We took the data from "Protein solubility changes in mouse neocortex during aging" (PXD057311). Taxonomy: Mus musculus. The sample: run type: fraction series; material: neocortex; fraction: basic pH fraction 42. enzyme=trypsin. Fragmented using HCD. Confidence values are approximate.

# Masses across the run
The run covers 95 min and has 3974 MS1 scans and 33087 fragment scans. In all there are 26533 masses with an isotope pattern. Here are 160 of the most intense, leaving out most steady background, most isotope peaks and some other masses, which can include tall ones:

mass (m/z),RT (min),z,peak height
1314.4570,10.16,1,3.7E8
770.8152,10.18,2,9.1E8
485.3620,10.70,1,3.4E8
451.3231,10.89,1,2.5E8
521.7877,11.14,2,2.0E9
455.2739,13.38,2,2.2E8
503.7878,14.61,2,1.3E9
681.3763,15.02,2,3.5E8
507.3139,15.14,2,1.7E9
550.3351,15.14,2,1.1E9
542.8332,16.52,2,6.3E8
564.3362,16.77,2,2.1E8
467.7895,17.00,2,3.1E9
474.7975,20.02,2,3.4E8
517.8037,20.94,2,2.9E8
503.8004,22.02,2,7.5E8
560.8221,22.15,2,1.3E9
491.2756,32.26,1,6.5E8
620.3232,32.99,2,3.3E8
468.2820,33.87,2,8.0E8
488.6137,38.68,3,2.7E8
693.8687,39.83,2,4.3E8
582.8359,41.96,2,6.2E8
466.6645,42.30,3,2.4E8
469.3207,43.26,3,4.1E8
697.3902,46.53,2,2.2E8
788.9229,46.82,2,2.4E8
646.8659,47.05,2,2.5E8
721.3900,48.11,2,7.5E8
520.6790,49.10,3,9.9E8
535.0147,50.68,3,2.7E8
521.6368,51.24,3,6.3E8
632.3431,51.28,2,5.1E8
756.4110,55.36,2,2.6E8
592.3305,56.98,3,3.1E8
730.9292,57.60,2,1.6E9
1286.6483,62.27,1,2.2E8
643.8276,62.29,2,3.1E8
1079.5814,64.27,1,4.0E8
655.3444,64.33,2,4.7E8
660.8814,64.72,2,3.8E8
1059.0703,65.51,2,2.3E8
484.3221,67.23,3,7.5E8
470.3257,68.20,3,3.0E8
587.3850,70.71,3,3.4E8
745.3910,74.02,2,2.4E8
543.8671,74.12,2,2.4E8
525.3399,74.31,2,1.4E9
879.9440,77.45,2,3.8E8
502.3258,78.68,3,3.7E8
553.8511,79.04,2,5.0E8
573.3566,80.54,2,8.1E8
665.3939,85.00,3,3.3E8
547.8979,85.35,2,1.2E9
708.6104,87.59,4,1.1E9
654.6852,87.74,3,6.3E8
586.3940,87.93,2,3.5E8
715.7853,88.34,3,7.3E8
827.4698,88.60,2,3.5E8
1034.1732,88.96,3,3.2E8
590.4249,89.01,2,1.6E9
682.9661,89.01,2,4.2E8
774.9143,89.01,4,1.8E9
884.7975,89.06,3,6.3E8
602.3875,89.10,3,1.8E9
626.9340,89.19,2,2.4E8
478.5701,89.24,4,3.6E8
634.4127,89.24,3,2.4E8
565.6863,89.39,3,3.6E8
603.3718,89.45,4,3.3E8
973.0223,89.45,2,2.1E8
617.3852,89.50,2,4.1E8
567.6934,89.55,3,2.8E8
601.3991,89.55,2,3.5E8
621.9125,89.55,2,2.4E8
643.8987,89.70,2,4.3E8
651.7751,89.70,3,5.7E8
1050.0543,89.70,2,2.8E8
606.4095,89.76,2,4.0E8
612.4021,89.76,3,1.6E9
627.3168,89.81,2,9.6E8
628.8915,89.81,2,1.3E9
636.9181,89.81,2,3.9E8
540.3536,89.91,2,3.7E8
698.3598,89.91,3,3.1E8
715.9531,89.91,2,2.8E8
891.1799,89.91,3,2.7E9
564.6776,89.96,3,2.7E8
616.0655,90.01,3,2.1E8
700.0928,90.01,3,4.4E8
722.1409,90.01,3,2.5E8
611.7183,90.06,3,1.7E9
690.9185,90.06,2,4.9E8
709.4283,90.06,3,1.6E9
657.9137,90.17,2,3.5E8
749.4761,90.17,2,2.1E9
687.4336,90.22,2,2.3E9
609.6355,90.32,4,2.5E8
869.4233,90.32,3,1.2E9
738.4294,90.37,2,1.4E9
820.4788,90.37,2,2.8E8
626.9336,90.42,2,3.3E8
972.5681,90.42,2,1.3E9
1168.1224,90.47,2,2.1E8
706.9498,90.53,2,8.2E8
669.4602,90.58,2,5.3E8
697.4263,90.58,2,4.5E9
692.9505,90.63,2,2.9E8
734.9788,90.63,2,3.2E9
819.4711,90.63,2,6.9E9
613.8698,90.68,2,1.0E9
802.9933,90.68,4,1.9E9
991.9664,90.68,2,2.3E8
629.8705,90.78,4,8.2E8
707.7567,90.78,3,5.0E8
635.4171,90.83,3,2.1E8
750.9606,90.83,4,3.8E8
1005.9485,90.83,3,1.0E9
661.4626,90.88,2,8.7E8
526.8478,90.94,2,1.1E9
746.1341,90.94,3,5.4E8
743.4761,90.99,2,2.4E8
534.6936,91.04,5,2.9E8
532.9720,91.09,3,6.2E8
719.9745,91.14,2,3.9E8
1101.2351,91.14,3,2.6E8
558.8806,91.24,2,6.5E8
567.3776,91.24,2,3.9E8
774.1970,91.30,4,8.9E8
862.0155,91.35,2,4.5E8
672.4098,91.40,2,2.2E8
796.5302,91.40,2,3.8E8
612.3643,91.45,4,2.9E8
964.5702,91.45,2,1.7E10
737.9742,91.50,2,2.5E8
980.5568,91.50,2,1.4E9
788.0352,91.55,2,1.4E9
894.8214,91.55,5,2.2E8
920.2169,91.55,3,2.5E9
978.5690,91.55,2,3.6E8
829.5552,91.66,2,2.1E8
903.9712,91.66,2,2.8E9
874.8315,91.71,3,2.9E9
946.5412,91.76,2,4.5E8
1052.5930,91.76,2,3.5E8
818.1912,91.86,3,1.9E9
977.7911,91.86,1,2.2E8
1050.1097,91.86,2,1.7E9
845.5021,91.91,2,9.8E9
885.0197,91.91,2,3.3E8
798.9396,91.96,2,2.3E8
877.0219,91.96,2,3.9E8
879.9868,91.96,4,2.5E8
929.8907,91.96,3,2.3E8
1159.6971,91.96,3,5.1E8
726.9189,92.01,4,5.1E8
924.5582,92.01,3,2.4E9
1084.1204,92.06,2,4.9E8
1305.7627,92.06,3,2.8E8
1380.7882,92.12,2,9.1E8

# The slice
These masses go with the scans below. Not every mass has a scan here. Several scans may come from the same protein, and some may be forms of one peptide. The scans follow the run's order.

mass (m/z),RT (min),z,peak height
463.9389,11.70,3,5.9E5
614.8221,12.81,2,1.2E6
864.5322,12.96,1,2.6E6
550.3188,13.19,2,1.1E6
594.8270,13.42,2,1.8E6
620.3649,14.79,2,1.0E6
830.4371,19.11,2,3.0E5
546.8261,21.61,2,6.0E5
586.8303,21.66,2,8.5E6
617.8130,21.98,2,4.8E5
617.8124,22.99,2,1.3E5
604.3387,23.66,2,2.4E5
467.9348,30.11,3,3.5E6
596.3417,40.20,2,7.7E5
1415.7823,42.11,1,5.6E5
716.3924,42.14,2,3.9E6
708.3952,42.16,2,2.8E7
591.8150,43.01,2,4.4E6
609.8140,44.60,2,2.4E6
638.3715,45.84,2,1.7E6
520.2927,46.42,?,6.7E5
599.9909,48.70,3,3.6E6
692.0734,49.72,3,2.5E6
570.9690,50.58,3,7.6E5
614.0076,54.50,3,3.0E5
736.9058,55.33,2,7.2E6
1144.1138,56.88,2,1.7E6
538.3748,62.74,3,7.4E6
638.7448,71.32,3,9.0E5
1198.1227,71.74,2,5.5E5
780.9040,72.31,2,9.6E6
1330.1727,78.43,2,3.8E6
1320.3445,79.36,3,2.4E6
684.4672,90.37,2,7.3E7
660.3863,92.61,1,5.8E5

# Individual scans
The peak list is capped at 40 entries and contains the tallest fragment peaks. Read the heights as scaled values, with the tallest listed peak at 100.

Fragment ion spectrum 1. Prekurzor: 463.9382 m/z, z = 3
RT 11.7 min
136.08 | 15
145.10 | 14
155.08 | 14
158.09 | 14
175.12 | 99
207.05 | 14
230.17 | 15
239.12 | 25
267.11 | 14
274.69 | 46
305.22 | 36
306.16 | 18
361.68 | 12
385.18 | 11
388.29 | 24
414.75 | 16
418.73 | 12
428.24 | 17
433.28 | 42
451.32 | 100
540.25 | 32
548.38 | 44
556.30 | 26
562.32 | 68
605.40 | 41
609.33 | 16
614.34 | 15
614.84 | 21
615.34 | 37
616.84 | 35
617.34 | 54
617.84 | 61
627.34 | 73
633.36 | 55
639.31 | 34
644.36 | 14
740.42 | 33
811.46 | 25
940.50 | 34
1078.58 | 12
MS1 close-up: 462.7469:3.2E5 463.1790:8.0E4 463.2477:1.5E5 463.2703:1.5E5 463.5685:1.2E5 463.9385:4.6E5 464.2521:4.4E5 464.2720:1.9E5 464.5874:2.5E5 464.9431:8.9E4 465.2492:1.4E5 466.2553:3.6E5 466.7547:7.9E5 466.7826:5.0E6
Explained peaks:
y1 +R: 175.12
y5: 644.36
y7^2 +AI: 414.75
b1 +[+304.2071]-Q: 433.28
b2 +E: 562.32
b3 +A: 633.36
y1-NH3: 158.09
y3-NH3: 428.24
y4-NH3: 556.30
y5-NH3: 627.34
y6-NH3: 740.42
y7-NH3: 811.46
y8-NH3: 940.50
tag ion: 305.22
Suggested sequence: [+304.2071]-QEAIAQNRR [confident]

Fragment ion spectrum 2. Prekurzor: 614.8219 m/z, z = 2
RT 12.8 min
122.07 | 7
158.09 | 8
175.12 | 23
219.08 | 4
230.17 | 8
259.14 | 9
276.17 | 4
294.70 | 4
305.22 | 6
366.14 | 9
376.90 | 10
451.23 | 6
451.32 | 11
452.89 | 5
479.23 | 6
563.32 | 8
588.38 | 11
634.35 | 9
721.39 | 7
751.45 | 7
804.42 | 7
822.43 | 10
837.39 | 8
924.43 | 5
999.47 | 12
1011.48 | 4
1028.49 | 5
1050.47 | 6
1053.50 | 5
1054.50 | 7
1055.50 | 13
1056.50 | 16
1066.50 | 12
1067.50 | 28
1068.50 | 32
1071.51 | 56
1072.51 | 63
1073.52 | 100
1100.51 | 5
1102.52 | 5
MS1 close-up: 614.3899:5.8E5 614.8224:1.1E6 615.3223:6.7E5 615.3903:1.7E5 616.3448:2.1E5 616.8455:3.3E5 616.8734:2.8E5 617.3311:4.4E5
Explained peaks:
y1 +R: 175.12
y2 +T: 276.17
y8: 837.39
b3 +[+304.2071]-SGN: 563.32
b4 +A: 634.35
b5 +S: 721.39
b6 +T: 822.43
y1-NH3: 158.09
y2-NH3: 259.14
b6-H2O: 804.42
tag ion: 305.22
Suggested sequence: [+304.2071]-SGNASTMTR [confident]

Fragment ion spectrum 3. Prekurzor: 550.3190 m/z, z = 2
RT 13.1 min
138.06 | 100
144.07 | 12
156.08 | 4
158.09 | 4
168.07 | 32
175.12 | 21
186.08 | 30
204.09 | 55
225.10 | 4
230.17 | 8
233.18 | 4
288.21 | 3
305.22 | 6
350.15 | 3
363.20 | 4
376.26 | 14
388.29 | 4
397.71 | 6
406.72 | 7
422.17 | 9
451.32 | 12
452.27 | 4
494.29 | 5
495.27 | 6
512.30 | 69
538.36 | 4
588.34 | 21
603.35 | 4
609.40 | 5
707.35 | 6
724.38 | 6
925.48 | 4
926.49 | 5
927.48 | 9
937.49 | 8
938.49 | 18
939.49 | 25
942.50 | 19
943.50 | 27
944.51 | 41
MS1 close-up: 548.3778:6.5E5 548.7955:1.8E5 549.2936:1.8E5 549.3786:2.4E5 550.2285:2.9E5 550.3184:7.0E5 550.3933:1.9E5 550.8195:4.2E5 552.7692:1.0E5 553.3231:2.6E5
Explained peaks:
y1 +R: 175.12
y2 +L: 288.21
y4 +HS: 512.30
y6 +PD: 724.38
b1 +[+304.2071]-A: 376.26
b3 +PD: 588.34
b4^2 +H: 363.20
b5^2 +S: 406.72
y1-NH3: 158.09
y4-H2O: 494.29
y4-NH3: 495.27
y6-NH3: 707.35
b5-H2O^2: 397.71
int. PDH: 350.15
tag ion: 305.22
Suggested sequence: [+304.2071]-APDHSLR [confident]

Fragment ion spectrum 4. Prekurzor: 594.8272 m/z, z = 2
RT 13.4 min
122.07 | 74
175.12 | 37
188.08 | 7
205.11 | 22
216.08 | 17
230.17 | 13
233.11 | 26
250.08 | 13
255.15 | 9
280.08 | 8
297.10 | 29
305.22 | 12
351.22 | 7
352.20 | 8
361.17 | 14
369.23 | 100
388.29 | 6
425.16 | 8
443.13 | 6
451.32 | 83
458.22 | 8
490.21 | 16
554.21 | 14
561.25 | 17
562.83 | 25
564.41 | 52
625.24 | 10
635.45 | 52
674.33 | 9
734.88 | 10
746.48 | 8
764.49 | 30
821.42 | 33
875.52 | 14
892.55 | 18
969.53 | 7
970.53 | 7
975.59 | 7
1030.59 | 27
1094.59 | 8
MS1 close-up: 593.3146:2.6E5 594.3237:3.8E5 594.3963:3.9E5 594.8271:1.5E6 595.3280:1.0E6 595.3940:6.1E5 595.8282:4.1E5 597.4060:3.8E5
Explained peaks:
y1 +K[+304.2071]: 451.32
y2 +L: 564.41
b5: 625.24
tag ion: 305.22
Suggested sequence: [+42.0106]-M[+15.9949]NHSPLK[+304.2071] [tentative]; else [+42.0106]-MNHSP[+15.9949]LK[+304.2071] [tentative]

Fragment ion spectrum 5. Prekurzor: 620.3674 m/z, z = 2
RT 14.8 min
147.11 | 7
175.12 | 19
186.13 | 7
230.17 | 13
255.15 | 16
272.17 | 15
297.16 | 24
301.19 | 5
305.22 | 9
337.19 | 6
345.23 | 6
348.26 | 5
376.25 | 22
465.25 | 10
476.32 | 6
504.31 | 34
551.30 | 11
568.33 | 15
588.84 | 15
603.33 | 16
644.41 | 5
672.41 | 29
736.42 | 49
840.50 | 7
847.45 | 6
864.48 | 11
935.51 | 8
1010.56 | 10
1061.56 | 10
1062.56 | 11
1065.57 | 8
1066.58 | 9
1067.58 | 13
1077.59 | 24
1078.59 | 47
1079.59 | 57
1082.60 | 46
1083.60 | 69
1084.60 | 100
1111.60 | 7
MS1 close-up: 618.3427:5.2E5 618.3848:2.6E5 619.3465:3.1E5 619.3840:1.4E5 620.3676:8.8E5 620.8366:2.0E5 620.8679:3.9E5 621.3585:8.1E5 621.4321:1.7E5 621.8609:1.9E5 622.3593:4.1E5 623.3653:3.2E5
Explained peaks:
y1 +R: 175.12
y2 +P: 272.17
y5 +PAQ: 568.33
y7 +PA: 736.42
y8 +Q: 864.48
b1 +[+304.2071]-A: 376.25
b2 +Q: 504.31
b4 +PA: 672.41
b6 +PA: 840.50
y2-NH3: 255.15
y5-NH3: 551.30
y8-NH3: 847.45
a1: 348.26
a2: 476.32
a4: 644.41
int. QPA: 297.16
int. PAPA: 337.19
int. PAPAQ: 465.25
tag ion: 305.22
Suggested sequence: [+304.2071]-AQPAPAQPR [confident]

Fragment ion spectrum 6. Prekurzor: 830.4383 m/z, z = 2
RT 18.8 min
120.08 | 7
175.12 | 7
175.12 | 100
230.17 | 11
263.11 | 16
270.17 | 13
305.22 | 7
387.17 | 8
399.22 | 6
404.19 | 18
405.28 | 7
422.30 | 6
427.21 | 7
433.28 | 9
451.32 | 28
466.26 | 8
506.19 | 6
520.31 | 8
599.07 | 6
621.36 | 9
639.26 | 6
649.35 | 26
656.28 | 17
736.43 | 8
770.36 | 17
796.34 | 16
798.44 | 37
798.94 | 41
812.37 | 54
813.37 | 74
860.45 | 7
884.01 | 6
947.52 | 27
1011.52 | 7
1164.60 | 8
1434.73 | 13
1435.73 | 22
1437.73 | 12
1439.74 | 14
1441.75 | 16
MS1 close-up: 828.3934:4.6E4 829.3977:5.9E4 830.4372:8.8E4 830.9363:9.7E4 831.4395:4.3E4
Explained peaks:
y1 +K[+304.2071]: 451.32
y6: 1011.52
b1 +[+304.2071]-Q: 433.28
b2 +S: 520.31
b3 +E: 649.35
b5 +PN: 860.45
y4-CH4SO: 736.43
y6-CH4SO: 947.52
a1: 405.28
a3: 621.36
p-CH4SO^2: 798.44
tag ion: 305.22
p-CH4SO^2+i: 798.94
Suggested sequence: [+304.2071]-QSEPNSM[+15.9949]DK[+304.2071] [fairly confident]

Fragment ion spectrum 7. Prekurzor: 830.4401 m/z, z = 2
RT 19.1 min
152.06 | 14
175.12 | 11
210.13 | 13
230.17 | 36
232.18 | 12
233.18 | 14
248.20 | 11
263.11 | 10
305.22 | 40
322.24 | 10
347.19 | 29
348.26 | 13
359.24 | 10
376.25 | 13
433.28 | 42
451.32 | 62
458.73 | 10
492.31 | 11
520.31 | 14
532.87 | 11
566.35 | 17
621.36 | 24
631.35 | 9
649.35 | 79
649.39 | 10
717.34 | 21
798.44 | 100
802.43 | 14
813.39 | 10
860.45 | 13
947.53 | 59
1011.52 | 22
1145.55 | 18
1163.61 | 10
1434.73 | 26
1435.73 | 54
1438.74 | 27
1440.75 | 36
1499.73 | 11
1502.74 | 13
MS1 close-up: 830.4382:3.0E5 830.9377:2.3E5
Same precursor as scan 6 and at about the same time. The peaks in common include scan 6's b1, b2, b3, b5, y1 and y6.
Explained peaks:
y1 +K[+304.2071]: 451.32
y2 +D: 566.35
y6: 1011.52
b1 +[+304.2071]-Q: 433.28
b2 +S: 520.31
b3 +E: 649.35
b5 +PN: 860.45
y3-CH4SO: 649.39
y6-CH4SO: 947.53
b3-H2O: 631.35
b8-CH4SO: 1145.55
a2: 492.31
a3: 621.36
p-CH4SO^2: 798.44
tag ion: 305.22
Suggested sequence: [+304.2071]-QSEPNSM[+15.9949]DK[+304.2071] [confident]

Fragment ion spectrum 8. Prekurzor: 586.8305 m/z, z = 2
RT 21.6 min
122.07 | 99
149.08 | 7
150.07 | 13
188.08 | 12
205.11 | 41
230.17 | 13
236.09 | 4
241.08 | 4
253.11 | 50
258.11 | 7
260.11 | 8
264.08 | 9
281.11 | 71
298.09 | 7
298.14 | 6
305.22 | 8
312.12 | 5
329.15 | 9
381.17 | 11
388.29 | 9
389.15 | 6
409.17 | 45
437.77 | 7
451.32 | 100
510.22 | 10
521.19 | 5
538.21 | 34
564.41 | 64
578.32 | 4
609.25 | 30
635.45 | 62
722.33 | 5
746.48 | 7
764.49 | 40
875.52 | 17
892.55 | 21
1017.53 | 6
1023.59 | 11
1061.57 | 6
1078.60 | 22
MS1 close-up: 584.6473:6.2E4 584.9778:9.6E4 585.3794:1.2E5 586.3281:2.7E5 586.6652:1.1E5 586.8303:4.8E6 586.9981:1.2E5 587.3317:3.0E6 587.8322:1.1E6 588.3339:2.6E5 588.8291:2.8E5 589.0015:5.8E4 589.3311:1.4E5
Explained peaks:
y1 +K[+304.2071]: 451.32
y2 +L: 564.41
b5: 609.25
b6 +L: 722.33
a2: 260.11
p-NH3^2: 578.32
tag ion: 305.22
Suggested sequence: [+42.0106]-MNHSPLK[+304.2071] [leaning]

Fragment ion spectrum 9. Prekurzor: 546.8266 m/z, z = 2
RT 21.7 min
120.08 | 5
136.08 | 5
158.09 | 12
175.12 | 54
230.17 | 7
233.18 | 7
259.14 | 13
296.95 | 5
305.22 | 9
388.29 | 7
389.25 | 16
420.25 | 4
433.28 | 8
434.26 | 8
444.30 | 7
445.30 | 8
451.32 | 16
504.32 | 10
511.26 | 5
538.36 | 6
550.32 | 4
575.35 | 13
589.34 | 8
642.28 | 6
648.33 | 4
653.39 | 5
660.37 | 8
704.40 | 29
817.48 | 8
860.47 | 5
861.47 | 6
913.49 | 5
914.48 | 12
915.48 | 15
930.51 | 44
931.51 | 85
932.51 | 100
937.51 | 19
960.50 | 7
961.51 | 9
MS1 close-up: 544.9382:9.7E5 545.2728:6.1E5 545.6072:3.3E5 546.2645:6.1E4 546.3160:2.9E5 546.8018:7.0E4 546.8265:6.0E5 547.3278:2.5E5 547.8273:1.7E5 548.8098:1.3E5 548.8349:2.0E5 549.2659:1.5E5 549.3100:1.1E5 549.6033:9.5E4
Explained peaks:
y1 +R: 175.12
y3 +LT: 389.25
y5 +AE: 589.34
y6 +A: 660.37
b1 +[+304.2071]-Q: 433.28
b2 +A: 504.32
b3 +A: 575.35
b4 +E: 704.40
b5 +L: 817.48
y1-NH3: 158.09
y2-NH3: 259.14
tag ion: 305.22
Suggested sequence: [+304.2071]-QAAELTR [confident]

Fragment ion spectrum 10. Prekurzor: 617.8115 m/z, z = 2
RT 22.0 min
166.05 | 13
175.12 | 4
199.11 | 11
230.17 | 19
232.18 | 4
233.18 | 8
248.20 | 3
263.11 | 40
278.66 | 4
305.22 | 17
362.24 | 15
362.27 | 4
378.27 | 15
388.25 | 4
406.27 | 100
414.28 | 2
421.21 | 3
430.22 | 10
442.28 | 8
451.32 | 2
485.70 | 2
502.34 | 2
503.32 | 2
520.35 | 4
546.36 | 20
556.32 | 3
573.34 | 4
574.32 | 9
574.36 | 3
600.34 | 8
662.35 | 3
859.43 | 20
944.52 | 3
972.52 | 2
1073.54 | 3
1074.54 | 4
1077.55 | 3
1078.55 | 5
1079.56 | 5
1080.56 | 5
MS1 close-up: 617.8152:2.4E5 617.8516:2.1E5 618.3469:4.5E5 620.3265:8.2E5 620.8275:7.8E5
Explained peaks:
y1 +M[+15.9949]: 166.05
y2 +P: 263.11
b1 +[+304.2071]-H: 442.28
b2 +N: 556.32
b5 +STD: 859.43
b5^2: 430.22
b6 +L: 972.52
y2-CH4SO: 199.11
b5-H2O^2: 421.21
a1: 414.28
a6: 944.52
tag ion: 305.22
Suggested sequence: [+304.2071]-HNSTDLPM[+15.9949] [confident]

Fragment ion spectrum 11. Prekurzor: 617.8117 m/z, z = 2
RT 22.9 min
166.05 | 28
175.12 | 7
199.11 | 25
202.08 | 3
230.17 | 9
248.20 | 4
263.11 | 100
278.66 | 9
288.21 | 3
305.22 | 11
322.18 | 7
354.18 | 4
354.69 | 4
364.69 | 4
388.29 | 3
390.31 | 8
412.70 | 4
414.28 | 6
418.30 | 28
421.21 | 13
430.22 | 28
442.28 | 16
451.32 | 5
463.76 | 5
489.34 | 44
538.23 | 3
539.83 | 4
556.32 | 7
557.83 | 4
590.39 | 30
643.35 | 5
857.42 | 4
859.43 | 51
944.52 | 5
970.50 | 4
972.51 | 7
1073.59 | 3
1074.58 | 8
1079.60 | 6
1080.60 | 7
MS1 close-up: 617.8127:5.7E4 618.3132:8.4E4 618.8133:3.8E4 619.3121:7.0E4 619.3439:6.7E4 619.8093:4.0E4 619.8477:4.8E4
The same precursor as scan 10. Recurring here: scan 10's b1, b2, b5, b5^2, b6, y1 and y2.
Explained peaks:
y1 +M[+15.9949]: 166.05
y2 +P: 263.11
b1 +[+304.2071]-H: 442.28
b2 +N: 556.32
b3 +S: 643.35
b5 +TD: 859.43
b5^2: 430.22
b6 +L: 972.51
y2-CH4SO: 199.11
b5-H2O^2: 421.21
a1: 414.28
a6: 944.52
int. NS: 202.08
tag ion: 305.22
Suggested sequence: [+304.2071]-HNSTDLPM[+15.9949] [confident]

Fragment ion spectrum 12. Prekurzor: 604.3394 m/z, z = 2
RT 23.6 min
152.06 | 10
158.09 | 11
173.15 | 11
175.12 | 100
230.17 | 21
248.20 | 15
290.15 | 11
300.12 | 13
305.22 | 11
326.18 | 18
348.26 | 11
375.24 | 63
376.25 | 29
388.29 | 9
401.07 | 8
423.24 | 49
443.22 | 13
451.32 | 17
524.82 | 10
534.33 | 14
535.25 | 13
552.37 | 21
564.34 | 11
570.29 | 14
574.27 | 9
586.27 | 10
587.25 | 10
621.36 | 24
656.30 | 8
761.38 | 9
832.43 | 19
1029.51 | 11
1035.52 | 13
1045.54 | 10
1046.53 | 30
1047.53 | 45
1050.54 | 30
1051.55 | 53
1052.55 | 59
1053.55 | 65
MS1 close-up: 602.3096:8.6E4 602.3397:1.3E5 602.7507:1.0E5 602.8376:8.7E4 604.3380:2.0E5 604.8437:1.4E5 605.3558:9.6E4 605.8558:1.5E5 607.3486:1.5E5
Explained peaks:
y1 +R: 175.12
y3 +SL: 375.24
y7: 761.38
b1 +[+304.2071]-A: 376.25
b3 +AS: 534.33
b4 +S: 621.36
y1-NH3: 158.09
y5-NH3: 570.29
a1: 348.26
int. SPD: 300.12
tag ion: 305.22
Suggested sequence: [+304.2071]-AASSPDSLR [confident]

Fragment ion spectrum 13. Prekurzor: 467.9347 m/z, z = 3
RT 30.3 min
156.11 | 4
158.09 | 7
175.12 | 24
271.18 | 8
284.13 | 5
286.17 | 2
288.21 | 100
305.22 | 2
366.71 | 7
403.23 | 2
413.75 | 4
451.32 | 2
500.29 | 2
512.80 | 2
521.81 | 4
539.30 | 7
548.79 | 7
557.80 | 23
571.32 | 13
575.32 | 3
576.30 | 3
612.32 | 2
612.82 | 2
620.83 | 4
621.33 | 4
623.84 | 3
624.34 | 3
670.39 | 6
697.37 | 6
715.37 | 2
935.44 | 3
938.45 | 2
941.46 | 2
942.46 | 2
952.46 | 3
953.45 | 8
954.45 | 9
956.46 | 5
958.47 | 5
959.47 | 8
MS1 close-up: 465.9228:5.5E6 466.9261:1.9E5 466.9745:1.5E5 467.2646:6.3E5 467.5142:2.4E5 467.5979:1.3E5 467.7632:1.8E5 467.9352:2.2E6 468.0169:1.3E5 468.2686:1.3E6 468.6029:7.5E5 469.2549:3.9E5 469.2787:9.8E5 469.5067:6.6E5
Explained peaks:
y1 +R: 175.12
y2 +L: 288.21
y5 +PGE: 571.32
y5^2: 286.17
b8^2: 557.80
y1-NH3: 158.09
y2-NH3: 271.18
b8-H2O^2: 548.79
int. PGE: 284.13
tag ion: 305.22
Suggested sequence: [+304.2071]-RPGTDPGELR [fairly confident]

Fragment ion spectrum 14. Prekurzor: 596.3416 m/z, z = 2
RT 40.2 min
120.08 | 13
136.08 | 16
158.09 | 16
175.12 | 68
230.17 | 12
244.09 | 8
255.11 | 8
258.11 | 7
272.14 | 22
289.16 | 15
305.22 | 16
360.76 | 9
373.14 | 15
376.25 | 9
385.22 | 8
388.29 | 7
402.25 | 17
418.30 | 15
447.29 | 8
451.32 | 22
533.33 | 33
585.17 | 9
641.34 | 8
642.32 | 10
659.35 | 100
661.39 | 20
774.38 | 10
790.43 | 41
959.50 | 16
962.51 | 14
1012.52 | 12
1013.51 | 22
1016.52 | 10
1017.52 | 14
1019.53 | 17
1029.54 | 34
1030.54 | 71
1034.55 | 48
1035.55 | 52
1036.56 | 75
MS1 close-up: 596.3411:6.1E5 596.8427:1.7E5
Explained peaks:
y1 +R: 175.12
y2 +N: 289.16
y3 +I: 402.25
y5 +QE: 659.35
y6 +D: 774.38
b1 +[+304.2071]-I: 418.30
b2 +D: 533.33
b3 +Q: 661.39
b4 +E: 790.43
y1-NH3: 158.09
y2-NH3: 272.14
y3-NH3: 385.22
y5-H2O: 641.34
y5-NH3: 642.32
int. DQ: 244.09
int. QE: 258.11
int. DQE: 373.14
tag ion: 305.22
Suggested sequence: [+304.2071]-IDQEINR [tentative]; else [+304.2071]-LDQEINR [tentative]

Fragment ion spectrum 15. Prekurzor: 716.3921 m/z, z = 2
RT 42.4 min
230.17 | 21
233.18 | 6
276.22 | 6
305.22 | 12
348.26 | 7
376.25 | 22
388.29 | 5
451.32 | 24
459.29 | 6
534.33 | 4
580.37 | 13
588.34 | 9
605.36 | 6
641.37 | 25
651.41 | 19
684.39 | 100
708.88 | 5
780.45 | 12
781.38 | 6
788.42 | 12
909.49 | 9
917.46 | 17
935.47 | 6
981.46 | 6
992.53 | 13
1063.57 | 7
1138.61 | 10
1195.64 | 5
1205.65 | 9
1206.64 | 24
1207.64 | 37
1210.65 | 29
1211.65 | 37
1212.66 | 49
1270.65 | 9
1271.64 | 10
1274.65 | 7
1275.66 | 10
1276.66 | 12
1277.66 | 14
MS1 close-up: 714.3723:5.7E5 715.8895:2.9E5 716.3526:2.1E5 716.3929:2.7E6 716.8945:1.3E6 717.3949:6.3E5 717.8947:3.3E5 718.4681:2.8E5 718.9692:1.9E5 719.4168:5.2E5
Explained peaks:
y1 +K[+304.2071]: 451.32
y2 +E: 580.37
y3 +A: 651.41
y4 +E: 780.45
y5 +E: 909.49
b1 +[+304.2071]-A: 376.25
b4 +M[+15.9949]EE: 781.38
b6 +AE: 981.46
y6-CH4SO: 992.53
b2-CH4SO: 459.29
b3-CH4SO: 588.34
b5-CH4SO: 788.42
b6-CH4SO: 917.46
a1: 348.26
p-CH4SO^2: 684.39
tag ion: 305.22
Suggested sequence: [+304.2071]-AM[+15.9949]EEAEK[+304.2071] [confident]

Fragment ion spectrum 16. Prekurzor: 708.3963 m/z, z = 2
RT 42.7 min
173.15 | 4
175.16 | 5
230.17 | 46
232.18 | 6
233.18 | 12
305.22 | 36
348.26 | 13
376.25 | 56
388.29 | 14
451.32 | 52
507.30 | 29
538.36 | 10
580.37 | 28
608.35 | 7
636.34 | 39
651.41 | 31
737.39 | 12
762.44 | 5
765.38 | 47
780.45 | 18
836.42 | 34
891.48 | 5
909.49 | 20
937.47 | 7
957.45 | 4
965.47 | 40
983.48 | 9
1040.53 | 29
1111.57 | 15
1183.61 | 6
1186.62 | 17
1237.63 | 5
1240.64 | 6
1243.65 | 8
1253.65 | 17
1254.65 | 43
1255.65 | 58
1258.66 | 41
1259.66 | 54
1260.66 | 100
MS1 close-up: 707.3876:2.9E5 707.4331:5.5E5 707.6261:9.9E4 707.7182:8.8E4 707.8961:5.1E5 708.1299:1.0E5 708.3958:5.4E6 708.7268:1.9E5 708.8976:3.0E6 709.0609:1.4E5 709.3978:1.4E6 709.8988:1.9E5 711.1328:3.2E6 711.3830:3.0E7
Compared with scan 15, this peptide measures about 15.99 Da lighter. Recurring here: that scan's b1, y1, y2, y3, y4 and y5. Shifted by that mass: that scan's b4 to 765.38, b6 to 965.47.
Explained peaks:
y1 +K[+304.2071]: 451.32
y2 +E: 580.37
y3 +A: 651.41
y4 +E: 780.45
y5 +E: 909.49
y6 +M: 1040.53
b1 +[+304.2071]-A: 376.25
b2 +M: 507.30
b3 +E: 636.34
b4 +E: 765.38
b5 +A: 836.42
b6 +E: 965.47
y4-H2O: 762.44
y5-H2O: 891.48
a1: 348.26
a3: 608.35
a4: 737.39
a6: 937.47
tag ion: 305.22
Suggested sequence: [+304.2071]-AMEEAEK[+304.2071] [confident]

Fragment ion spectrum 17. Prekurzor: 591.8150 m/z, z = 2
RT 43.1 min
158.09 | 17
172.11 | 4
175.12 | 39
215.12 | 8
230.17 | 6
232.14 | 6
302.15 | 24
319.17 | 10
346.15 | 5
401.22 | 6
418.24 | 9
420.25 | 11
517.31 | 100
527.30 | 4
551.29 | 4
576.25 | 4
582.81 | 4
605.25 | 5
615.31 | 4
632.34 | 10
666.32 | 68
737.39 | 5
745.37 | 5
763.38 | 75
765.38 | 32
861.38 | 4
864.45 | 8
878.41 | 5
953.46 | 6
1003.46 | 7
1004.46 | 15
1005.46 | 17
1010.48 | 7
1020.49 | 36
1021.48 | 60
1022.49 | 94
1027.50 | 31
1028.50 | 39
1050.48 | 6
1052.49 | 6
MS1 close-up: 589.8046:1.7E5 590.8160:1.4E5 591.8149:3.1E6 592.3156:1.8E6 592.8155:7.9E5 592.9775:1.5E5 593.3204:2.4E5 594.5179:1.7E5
Explained peaks:
y1 +R: 175.12
y2 +G: 232.14
y3 +S: 319.17
y4 +V: 418.24
y5 +V: 517.31
y6 +D: 632.34
y7 +M: 763.38
b1 +[+304.2071]-D: 420.25
b2 +M: 551.29
b3 +D: 666.32
b4 +V: 765.38
b5 +V: 864.45
y1-NH3: 158.09
y2-NH3: 215.12
y3-NH3: 302.15
y4-NH3: 401.22
y6-NH3: 615.31
y7-H2O: 745.37
a4: 737.39
p-H2O^2: 582.81
int. MDV: 346.15
Suggested sequence: [+304.2071]-DMDVVSGR [confident]

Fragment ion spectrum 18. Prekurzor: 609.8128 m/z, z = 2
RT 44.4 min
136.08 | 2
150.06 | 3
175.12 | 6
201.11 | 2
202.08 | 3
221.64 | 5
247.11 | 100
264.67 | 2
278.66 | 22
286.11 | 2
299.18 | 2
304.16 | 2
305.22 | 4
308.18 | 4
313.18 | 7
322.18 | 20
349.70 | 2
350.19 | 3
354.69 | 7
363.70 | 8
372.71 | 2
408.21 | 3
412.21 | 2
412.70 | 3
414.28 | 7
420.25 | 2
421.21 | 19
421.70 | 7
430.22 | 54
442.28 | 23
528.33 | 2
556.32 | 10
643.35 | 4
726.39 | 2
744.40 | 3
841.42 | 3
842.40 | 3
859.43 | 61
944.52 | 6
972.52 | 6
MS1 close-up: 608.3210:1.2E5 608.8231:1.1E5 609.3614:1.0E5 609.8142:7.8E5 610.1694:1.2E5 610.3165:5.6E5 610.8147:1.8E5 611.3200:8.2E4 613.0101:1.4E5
Compared with scan 10, this peptide measures about 16.00 Da lighter. The peaks in common include scan 10's b1, b2, b5, b5^2 and b6. Moved by the same mass: that scan's y1 to 150.06, y2 to 247.11.
Explained peaks:
y1 +M: 150.06
y2 +P: 247.11
b1 +[+304.2071]-H: 442.28
b2 +N: 556.32
b3 +S: 643.35
b4 +T: 744.40
b4^2: 372.71
b5 +D: 859.43
b5^2: 430.22
b6 +L: 972.52
b4-H2O: 726.39
b4-H2O^2: 363.70
b5-H2O: 841.42
b5-NH3: 842.40
b5-H2O^2: 421.21
b5-NH3^2: 421.70
a1: 414.28
a2: 528.33
a6: 944.52
int. NS: 202.08
tag ion: 305.22
Suggested sequence: [+304.2071]-HNSTDLPM [confident]

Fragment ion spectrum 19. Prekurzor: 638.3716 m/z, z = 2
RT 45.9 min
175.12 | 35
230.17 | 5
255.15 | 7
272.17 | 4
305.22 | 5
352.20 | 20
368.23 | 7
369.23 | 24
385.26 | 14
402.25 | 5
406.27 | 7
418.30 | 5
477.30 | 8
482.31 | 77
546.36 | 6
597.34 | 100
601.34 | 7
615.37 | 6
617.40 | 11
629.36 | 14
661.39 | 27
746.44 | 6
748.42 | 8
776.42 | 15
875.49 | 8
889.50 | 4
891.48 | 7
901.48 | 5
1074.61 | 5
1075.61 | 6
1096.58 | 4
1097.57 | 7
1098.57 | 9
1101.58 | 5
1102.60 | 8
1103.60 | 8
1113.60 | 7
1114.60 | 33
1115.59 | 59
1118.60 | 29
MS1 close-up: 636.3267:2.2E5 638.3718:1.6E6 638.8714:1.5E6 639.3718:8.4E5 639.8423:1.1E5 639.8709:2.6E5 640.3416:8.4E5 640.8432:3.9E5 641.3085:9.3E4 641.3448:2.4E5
Explained peaks:
y1 +R: 175.12
y3 +PI: 385.26
y5 +SE: 601.34
b1 +[+304.2071]-L: 418.30
b2 +Q: 546.36
b5 +ESE: 891.48
y3-NH3: 368.23
p-H2O^2: 629.36
tag ion: 305.22
Suggested sequence: [+304.2071]-LQESEPIR [confident]

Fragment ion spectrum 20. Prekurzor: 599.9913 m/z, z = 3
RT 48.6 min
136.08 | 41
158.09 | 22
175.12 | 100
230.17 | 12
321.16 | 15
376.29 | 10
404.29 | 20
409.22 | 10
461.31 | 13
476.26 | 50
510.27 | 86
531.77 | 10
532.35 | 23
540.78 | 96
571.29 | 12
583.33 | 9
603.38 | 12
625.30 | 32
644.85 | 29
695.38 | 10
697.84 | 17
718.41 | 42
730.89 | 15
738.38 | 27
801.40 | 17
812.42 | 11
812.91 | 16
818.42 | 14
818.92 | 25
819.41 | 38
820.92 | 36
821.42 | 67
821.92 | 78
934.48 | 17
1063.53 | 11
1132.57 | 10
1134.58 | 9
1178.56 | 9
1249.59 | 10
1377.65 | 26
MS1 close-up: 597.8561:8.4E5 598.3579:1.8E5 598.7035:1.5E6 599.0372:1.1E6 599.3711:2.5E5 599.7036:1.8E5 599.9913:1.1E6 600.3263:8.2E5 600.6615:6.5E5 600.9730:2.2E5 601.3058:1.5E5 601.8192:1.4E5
Explained peaks:
y1 +R: 175.12
y3 +AY: 409.22
y4 +T: 510.27
y5 +D: 625.30
y6 +I: 738.38
y8^2 +GR: 476.26
y9^2 +E: 540.78
y13^2: 697.84
b1 +[+304.2071]-V: 404.29
b2 +G: 461.31
b3 +A: 532.35
b4 +A: 603.38
b5 +D: 718.41
b10^2: 644.85
b11^2 +T: 695.38
b12^2 +A: 730.89
y1-NH3: 158.09
y2-NH3: 321.16
y8-NH3: 934.48
y9-NH3: 1063.53
y9-H2O^2: 531.77
y10-NH3: 1178.56
y11-NH3: 1249.59
y13-NH3: 1377.65
a1: 376.29
imm(Y): 136.08
Suggested sequence: [+304.2071]-VGAADEGRIDTAYR [confident]

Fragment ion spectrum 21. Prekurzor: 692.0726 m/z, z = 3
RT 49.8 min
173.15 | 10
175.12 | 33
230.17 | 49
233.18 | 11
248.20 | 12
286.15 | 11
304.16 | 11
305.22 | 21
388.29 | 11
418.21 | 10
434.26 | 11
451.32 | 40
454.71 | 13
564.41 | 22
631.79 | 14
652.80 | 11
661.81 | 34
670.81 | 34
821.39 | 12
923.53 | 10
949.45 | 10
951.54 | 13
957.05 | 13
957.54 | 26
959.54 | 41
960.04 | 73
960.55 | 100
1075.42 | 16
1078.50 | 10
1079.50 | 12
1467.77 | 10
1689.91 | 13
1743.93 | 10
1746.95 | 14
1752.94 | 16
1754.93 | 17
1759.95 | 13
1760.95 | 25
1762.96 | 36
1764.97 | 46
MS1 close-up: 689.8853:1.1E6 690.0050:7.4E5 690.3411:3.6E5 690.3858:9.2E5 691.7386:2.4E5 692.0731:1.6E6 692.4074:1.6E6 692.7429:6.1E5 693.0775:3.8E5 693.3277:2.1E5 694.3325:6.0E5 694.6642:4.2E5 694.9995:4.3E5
Explained peaks:
y1 +K[+304.2071]: 451.32
y2 +L: 564.41
b1 +[+304.2071]-E: 434.26
b4 +EEE: 821.39
b5 +Q: 949.45
b6 +E: 1078.50
tag ion: 305.22
b6+i: 1079.50
Suggested sequence: [+304.2071]-EEEEQEK[+304.2071]LK[+304.2071] [fairly confident]

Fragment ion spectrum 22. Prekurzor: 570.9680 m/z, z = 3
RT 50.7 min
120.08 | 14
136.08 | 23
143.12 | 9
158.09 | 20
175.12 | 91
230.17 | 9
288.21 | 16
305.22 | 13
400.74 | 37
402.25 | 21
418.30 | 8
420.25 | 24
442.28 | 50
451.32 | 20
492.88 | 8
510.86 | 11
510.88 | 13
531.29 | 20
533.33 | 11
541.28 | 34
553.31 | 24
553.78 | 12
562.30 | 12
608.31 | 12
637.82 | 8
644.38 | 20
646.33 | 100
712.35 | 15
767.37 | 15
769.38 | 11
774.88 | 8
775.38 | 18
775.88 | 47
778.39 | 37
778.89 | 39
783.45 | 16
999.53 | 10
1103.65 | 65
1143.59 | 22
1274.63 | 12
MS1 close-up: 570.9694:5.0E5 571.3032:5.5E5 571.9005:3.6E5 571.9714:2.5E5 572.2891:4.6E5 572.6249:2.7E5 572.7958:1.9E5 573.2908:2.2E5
Explained peaks:
y1 +R: 175.12
y2 +L: 288.21
y3 +N: 402.25
y4 +E: 531.29
y5 +I: 644.38
y6^2 +R: 400.74
y11^2: 646.33
b1 +[+304.2071]-D: 420.25
b3 +MG: 608.31
b10^2: 712.35
y1-NH3: 158.09
y6-NH3: 783.45
y8-NH3: 999.53
y10-NH3: 1143.59
y11-NH3: 1274.63
y11-NH3^2: 637.82
tag ion: 305.22
Suggested sequence: [+304.2071]-DMGSTDRIENLR [confident]

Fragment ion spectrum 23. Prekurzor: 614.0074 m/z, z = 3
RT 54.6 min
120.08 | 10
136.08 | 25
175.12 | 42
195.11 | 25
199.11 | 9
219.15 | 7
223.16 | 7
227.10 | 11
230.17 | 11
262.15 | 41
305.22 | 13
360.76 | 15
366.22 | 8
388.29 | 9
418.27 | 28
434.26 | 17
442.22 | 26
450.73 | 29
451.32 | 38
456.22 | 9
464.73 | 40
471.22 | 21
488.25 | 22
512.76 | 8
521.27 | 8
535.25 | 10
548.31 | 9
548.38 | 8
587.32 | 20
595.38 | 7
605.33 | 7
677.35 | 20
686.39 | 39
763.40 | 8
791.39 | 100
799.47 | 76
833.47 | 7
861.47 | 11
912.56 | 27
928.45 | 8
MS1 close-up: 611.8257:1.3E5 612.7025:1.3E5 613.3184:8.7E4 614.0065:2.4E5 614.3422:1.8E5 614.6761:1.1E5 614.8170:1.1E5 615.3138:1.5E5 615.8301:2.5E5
Explained peaks:
y1 +R: 175.12
y2 +S: 262.15
y4 +PE: 488.25
y5 +V: 587.32
y6 +V: 686.39
y7 +L: 799.47
y8 +I: 912.56
b1 +[+304.2071]-E: 434.26
b2 +N: 548.31
b3 +E: 677.35
b4 +N: 791.39
b5 +H: 928.45
b5^2: 464.73
b6^2 +I: 521.27
y4-NH3: 471.22
b5-NH3^2: 456.22
b6-NH3^2: 512.76
a4: 763.40
int. PE-CO: 199.11
int. PE: 227.10
tag ion: 305.22
Suggested sequence: [+304.2071]-ENENHILVVPESR [confident]

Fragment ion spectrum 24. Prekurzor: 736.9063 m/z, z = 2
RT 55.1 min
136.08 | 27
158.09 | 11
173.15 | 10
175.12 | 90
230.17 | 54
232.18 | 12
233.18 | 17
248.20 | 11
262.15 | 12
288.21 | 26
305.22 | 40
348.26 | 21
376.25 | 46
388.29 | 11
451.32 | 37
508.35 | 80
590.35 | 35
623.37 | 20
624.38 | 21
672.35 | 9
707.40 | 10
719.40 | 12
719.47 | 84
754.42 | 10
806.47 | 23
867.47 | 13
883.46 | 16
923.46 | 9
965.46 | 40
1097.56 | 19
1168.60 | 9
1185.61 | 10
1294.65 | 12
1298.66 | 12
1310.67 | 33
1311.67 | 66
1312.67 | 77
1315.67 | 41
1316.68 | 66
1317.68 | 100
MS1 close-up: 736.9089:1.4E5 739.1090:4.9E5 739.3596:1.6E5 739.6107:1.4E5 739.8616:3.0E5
Explained peaks:
y1 +R: 175.12
y2 +I: 288.21
y7: 867.47
y9 +TE: 1097.56
b1 +[+304.2071]-A: 376.25
b4 +TET: 707.40
b5 +V: 806.47
b8 +YSE: 1185.61
y1-NH3: 158.09
a1: 348.26
imm(Y): 136.08
tag ion: 305.22
Suggested sequence: [+304.2071]-ATETVYSEIR [confident]

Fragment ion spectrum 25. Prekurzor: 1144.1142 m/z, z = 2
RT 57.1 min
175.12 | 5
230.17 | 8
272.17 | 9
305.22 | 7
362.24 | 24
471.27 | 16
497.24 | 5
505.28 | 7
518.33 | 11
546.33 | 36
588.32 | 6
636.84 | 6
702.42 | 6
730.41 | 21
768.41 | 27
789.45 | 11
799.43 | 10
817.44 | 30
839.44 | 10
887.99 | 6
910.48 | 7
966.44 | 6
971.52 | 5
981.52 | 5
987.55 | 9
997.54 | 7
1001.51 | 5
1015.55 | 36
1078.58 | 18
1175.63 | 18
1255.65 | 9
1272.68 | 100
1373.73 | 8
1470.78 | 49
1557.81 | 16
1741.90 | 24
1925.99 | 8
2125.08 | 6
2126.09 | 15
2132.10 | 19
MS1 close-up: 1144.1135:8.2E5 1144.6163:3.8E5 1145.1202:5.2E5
Explained peaks:
y1 +R: 175.12
y2 +P: 272.17
y4 +QA: 471.27
y7 +PAE: 768.41
y8 +A: 839.44
y9 +A: 910.48
y10 +A: 981.52
y11 +P: 1078.58
y12 +P: 1175.63
y12^2: 588.32
y13 +P: 1272.68
y13^2: 636.84
y14 +T: 1373.73
y15 +P: 1470.78
y16 +S: 1557.81
y18 +PS: 1741.90
y20 +PS: 1925.99
b1 +[+304.2071]-G: 362.24
b3 +PS: 546.33
b5 +PS: 730.41
b6 +S: 817.44
b8 +PT: 1015.55
y13-NH3: 1255.65
b6-H2O: 799.43
b8-H2O: 997.54
a3: 518.33
a5: 702.42
a6: 789.45
a8: 987.55
int. PAEQA: 497.24
int. PPPAAA: 505.28
tag ion: 305.22
Suggested sequence: [+304.2071]-GPSPSSPTPPPAAAPAEQAPR [confident]

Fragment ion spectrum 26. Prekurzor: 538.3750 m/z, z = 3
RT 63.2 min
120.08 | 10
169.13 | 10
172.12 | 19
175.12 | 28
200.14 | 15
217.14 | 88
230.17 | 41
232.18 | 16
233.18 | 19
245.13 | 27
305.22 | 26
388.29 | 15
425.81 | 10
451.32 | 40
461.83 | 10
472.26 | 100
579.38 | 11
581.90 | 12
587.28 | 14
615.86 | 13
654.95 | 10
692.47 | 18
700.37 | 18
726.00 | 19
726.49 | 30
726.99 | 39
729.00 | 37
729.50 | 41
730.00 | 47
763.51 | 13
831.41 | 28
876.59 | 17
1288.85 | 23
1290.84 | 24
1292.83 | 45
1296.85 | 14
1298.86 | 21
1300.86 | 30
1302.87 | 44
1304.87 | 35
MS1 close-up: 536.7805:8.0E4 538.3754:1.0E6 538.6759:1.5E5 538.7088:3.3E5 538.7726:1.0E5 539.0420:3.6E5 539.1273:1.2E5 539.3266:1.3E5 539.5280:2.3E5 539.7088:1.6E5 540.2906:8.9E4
Explained peaks:
y1 +K[+304.2071]: 451.32
y3 +GA: 579.38
y4 +L: 692.47
b6^2: 581.90
tag ion: 305.22
Suggested sequence: [+304.2071]-ALK[+304.2071]LGAK[+304.2071] [fairly confident]

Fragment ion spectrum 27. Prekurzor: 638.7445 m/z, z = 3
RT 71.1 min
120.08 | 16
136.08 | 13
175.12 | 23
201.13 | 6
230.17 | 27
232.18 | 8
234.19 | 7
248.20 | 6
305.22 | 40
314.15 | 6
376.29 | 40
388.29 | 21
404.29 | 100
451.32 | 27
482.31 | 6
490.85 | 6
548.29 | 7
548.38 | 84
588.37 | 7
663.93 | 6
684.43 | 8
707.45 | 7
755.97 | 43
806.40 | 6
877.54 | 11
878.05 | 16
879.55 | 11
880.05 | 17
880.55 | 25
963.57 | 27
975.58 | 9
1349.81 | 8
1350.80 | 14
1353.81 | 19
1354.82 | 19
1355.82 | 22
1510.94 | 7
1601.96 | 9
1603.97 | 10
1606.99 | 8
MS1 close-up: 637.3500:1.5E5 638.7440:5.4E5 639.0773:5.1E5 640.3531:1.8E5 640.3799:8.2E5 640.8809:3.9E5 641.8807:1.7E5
Explained peaks:
y1 +K[+304.2071]: 451.32
y2 +P: 548.38
y3^2 +K[+304.2071]: 490.85
y6^2 +FAQ: 663.93
y7^2 +S: 707.45
y8 +P: 1510.94
y8^2: 755.97
b1 +[+304.2071]-V: 404.29
b3 +PS: 588.37
a1: 376.29
int. PSFAQK[+304.2071]: 963.57
imm(F): 120.08
tag ion: 305.22
Suggested sequence: [+304.2071]-VPSFAQK[+304.2071]PK[+304.2071] [confident]

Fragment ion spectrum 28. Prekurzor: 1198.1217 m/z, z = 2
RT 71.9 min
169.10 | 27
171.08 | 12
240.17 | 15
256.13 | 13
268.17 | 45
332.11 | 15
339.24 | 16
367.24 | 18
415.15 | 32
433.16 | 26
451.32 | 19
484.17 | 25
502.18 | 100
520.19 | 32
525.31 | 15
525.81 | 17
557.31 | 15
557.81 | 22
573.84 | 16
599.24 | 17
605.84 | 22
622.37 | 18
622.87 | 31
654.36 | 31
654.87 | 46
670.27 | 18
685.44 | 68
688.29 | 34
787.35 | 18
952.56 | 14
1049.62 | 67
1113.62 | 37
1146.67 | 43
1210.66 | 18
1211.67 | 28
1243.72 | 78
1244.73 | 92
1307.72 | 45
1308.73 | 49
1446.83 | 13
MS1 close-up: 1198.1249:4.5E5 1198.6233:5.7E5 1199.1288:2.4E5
Explained peaks:
y1 +K[+304.2071]: 451.32
y3 +PH: 685.44
y7: 1113.62
y8 +P: 1210.66
y9 +P: 1307.72
b3 +[+42.0106]-SSD: 332.11
b4 +T: 433.16
b5 +S: 520.19
b7 +PA: 688.29
b8 +V: 787.35
y6-CH4SO: 952.56
y7-CH4SO: 1049.62
y8-CH4SO: 1146.67
y9-CH4SO: 1243.72
b4-H2O: 415.15
b5-H2O: 502.18
b6-H2O: 599.24
b7-H2O: 670.27
int. SPA: 256.13
int. PAV: 268.17
int. PAVV: 367.24
y9-CH4SO+i: 1244.73
y9+i: 1308.73
Suggested sequence: [+42.0106]-SSDTSPAVVTTPPPPSM[+15.9949]PHK[+304.2071] [confident]

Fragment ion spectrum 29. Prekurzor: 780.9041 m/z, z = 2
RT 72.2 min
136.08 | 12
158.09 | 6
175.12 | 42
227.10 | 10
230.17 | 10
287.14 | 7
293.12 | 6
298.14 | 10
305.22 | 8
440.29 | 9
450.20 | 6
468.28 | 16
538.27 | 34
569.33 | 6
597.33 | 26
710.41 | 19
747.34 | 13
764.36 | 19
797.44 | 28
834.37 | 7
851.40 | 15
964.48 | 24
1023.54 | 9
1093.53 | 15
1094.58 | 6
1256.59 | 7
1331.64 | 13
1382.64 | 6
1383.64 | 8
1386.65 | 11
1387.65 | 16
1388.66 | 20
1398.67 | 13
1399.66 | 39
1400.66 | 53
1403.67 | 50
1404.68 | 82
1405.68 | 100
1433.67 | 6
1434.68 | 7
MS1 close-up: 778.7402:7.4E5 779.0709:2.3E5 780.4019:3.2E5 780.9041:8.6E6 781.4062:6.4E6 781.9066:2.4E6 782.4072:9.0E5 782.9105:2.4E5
Explained peaks:
y1 +R: 175.12
y4 +AYE: 538.27
y6 +PE: 764.36
y7 +S: 851.40
y8 +I: 964.48
y9 +E: 1093.53
b1 +[+304.2071]-Y: 468.28
b2 +E: 597.33
b3 +I: 710.41
b4 +S: 797.44
b6 +PE: 1023.54
b7 +A: 1094.58
y1-NH3: 158.09
y2-NH3: 287.14
y3-NH3: 450.20
y6-NH3: 747.34
y7-NH3: 834.37
a1: 440.29
a2: 569.33
int. PE: 227.10
int. YE: 293.12
int. PEA: 298.14
imm(Y): 136.08
tag ion: 305.22
Suggested sequence: [+304.2071]-YEISPEAYER [confident]

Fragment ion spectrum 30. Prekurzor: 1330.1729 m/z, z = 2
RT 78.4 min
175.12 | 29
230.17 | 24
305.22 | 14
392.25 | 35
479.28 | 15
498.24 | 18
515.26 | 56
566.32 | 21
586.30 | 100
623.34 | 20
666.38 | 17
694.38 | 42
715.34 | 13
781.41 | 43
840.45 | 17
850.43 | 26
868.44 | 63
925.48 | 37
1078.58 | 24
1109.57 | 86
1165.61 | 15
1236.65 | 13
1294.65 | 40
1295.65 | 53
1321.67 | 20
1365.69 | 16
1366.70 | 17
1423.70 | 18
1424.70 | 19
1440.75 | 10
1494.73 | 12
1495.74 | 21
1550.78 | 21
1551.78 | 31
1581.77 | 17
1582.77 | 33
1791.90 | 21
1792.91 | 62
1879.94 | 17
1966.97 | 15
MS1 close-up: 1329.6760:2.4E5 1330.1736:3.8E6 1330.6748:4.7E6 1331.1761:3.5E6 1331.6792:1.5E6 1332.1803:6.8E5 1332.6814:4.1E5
Explained peaks:
y1 +R: 175.12
y4 +PNE: 515.26
y5 +A: 586.30
y6 +E: 715.34
y8 +PL: 925.48
y10 +PS: 1109.57
y12 +GQ: 1294.65
y13 +E: 1423.70
y14 +A: 1494.73
y15 +S: 1581.77
y17 +PL: 1791.90
b1 +[+304.2071]-S: 392.25
b2 +S: 479.28
b3 +S: 566.32
b4 +G: 623.34
b5 +A: 694.38
b6 +S: 781.41
b7 +S: 868.44
b9 +PL: 1078.58
b10 +S: 1165.61
b11 +A: 1236.65
b12 +E: 1365.69
b14 +GQ: 1550.78
y4-NH3: 498.24
b7-H2O: 850.43
a5: 666.38
a7: 840.45
p-NH3^2: 1321.67
tag ion: 305.22
y12+i: 1295.65
b12+i: 1366.70
y13+i: 1424.70
y14+i: 1495.74
b14+i: 1551.78
Suggested sequence: [+304.2071]-SSSGASSPLSAEGQPSPLEAPNER [confident]

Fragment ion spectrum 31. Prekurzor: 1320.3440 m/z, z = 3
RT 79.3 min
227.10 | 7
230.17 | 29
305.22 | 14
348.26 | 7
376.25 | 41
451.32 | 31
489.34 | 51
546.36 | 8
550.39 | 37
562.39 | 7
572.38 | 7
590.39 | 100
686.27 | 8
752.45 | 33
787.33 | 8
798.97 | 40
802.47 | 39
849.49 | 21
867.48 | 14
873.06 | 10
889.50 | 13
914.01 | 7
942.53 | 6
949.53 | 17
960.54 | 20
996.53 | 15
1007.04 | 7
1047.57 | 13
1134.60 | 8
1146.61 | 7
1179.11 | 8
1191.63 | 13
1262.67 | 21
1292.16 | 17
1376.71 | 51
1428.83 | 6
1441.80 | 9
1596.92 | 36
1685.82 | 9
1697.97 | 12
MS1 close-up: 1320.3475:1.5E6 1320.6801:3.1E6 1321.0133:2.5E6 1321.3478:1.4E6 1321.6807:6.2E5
Explained peaks:
y1 +K[+304.2071]: 451.32
y2 +V: 550.39
y4 +SD: 752.45
y5 +D: 867.48
y6 +E: 996.53
y7 +K[+304.2071]: 1428.83
y9 +PA: 1596.92
y9^2: 798.97
y10 +T: 1697.97
y10^2: 849.49
y11^2 +E: 914.01
y12^2 +A: 949.53
y13^2 +D: 1007.04
y16^2 +SQE: 1179.11
y18^2 +PE: 1292.16
b1 +[+304.2071]-A: 376.25
b2 +L: 489.34
b3 +T: 590.39
b5 +PD: 802.47
b6 +S: 889.50
b7 +A: 960.54
b8 +S: 1047.57
b9 +S: 1134.60
b10 +G: 1191.63
b11 +A: 1262.67
b12 +N: 1376.71
b3-H2O: 572.38
b7-H2O: 942.53
a1: 348.26
a3: 562.39
int. PE: 227.10
int. PESQED: 686.27
tag ion: 305.22
Suggested sequence: [+304.2071]-ALTPDSASSGANPESQEDAETPAK[+304.2071]EDSDVK[+304.2071] [confident]

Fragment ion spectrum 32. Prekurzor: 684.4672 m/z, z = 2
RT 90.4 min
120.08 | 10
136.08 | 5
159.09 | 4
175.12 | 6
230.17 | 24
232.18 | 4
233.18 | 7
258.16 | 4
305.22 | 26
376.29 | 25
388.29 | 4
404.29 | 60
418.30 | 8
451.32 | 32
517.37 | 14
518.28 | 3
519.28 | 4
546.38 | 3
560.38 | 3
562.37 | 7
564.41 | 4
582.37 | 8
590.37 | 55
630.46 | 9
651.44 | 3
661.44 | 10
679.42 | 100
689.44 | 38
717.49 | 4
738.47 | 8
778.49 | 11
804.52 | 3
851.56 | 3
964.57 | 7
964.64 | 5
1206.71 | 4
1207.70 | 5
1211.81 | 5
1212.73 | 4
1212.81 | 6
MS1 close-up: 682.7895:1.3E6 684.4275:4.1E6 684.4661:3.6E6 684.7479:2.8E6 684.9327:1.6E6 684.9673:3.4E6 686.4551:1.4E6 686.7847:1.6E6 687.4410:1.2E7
Explained peaks:
y1 +K[+304.2071]: 451.32
y2 +L: 564.41
y3 +S: 651.44
y4 +S: 738.47
y5 +L: 851.56
y6 +L: 964.64
b1 +[+304.2071]-V: 404.29
b2 +L: 517.37
b3 +L: 630.46
b4 +S: 717.49
b5 +S: 804.52
a1: 376.29
tag ion: 305.22
Suggested sequence: [+304.2071]-VLLSSLK[+304.2071] [tentative]; else [+304.2071]-VLISSLK[+304.2071] [tentative]

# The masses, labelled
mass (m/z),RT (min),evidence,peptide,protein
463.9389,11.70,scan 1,[+304.2071]-QEAIAQNRR,Prpf8
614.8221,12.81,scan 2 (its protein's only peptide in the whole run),[+304.2071]-SGNASTMTR,Ralgapa1 (rests on one peptide)
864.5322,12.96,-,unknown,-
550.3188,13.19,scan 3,[+304.2071]-APDHSLR,Tbcb
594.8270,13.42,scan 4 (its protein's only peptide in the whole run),[+42.0106]-M[+15.9949]NHSPLK[+304.2071] (site uncertain),Pkp1 (rests on one peptide)
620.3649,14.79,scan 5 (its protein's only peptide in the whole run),[+304.2071]-AQPAPAQPR,Egln1 (rests on one peptide)
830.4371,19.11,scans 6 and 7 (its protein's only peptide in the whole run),[+304.2071]-QSEPNSM[+15.9949]DK[+304.2071],Slc4a10 (rests on one peptide)
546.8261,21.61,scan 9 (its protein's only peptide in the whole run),[+304.2071]-QAAELTR,Cntrob (rests on one peptide)
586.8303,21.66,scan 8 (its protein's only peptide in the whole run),[+42.0106]-MNHSPLK[+304.2071] (uncertain),"Pkp1, if the peptide is right (rests on one peptide)"
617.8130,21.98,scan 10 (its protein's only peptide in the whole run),[+304.2071]-HNSTDLPM[+15.9949],Frs2 (rests on one peptide)
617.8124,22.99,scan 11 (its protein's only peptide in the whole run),[+304.2071]-HNSTDLPM[+15.9949],Frs2 (rests on one peptide)
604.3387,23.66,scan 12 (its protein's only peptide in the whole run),[+304.2071]-AASSPDSLR,Plxna3 (rests on one peptide)
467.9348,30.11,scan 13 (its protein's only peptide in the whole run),[+304.2071]-RPGTDPGELR,Ttc17 (rests on one peptide)
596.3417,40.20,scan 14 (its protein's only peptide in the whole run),[+304.2071]-IDQEINR (I or L uncertain),Dennd4c (or a close relative) (rests on one peptide)
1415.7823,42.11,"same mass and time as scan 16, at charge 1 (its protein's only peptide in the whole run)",[+304.2071]-AMEEAEK[+304.2071],Cbarp (rests on one peptide)
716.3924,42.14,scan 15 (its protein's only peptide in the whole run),[+304.2071]-AM[+15.9949]EEAEK[+304.2071],Cbarp (rests on one peptide)
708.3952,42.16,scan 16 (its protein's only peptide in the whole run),[+304.2071]-AMEEAEK[+304.2071],Cbarp (rests on one peptide)
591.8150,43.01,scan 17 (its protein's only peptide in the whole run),[+304.2071]-DMDVVSGR,Fbln5 (rests on one peptide)
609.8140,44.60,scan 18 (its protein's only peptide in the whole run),[+304.2071]-HNSTDLPM,Frs2 (rests on one peptide)
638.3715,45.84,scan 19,[+304.2071]-LQESEPIR,Pecam1
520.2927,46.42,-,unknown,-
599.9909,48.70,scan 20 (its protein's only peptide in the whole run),[+304.2071]-VGAADEGRIDTAYR,Aars2 (rests on one peptide)
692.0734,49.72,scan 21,[+304.2071]-EEEEQEK[+304.2071]LK[+304.2071],Cald1
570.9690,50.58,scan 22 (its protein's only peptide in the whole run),[+304.2071]-DMGSTDRIENLR,Rhot1 (or a close relative) (rests on one peptide)
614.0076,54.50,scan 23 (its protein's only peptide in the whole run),[+304.2071]-ENENHILVVPESR,Cdk11b (rests on one peptide)
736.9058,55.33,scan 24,[+304.2071]-ATETVYSEIR,Pecam1
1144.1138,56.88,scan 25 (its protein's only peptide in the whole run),[+304.2071]-GPSPSSPTPPPAAAPAEQAPR,Glcci1 (rests on one peptide)
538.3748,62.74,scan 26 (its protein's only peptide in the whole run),[+304.2071]-ALK[+304.2071]LGAK[+304.2071],Ass1 (or a close relative) (rests on one peptide)
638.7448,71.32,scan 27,[+304.2071]-VPSFAQK[+304.2071]PK[+304.2071],Gak
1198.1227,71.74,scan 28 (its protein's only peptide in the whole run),[+42.0106]-SSDTSPAVVTTPPPPSM[+15.9949]PHK[+304.2071],Add3 (rests on one peptide)
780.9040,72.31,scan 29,[+304.2071]-YEISPEAYER,Tbcb
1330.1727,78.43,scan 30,[+304.2071]-SSSGASSPLSAEGQPSPLEAPNER,Kif1a
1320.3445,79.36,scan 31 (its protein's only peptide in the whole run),[+304.2071]-ALTPDSASSGANPESQEDAETPAK[+304.2071]EDSDVK[+304.2071],Plekho2 (rests on one peptide)
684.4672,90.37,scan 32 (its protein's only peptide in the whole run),[+304.2071]-VLLSSLK[+304.2071] (I or L uncertain),Egf (or a close relative) (rests on one peptide)
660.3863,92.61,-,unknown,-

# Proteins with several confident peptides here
- Scans 3 and 29: 2 peptides of Tubulin-folding cofactor B (Tbcb, Q9D1E6). These scans cover residues 107-116 and 169-175 of its 244 residues.
- Scans 19 and 24: 2 peptides of Platelet endothelial cell adhesion molecule (Pecam1, Q08481). These scans cover residues 205-212 and 697-706 of its 727 residues.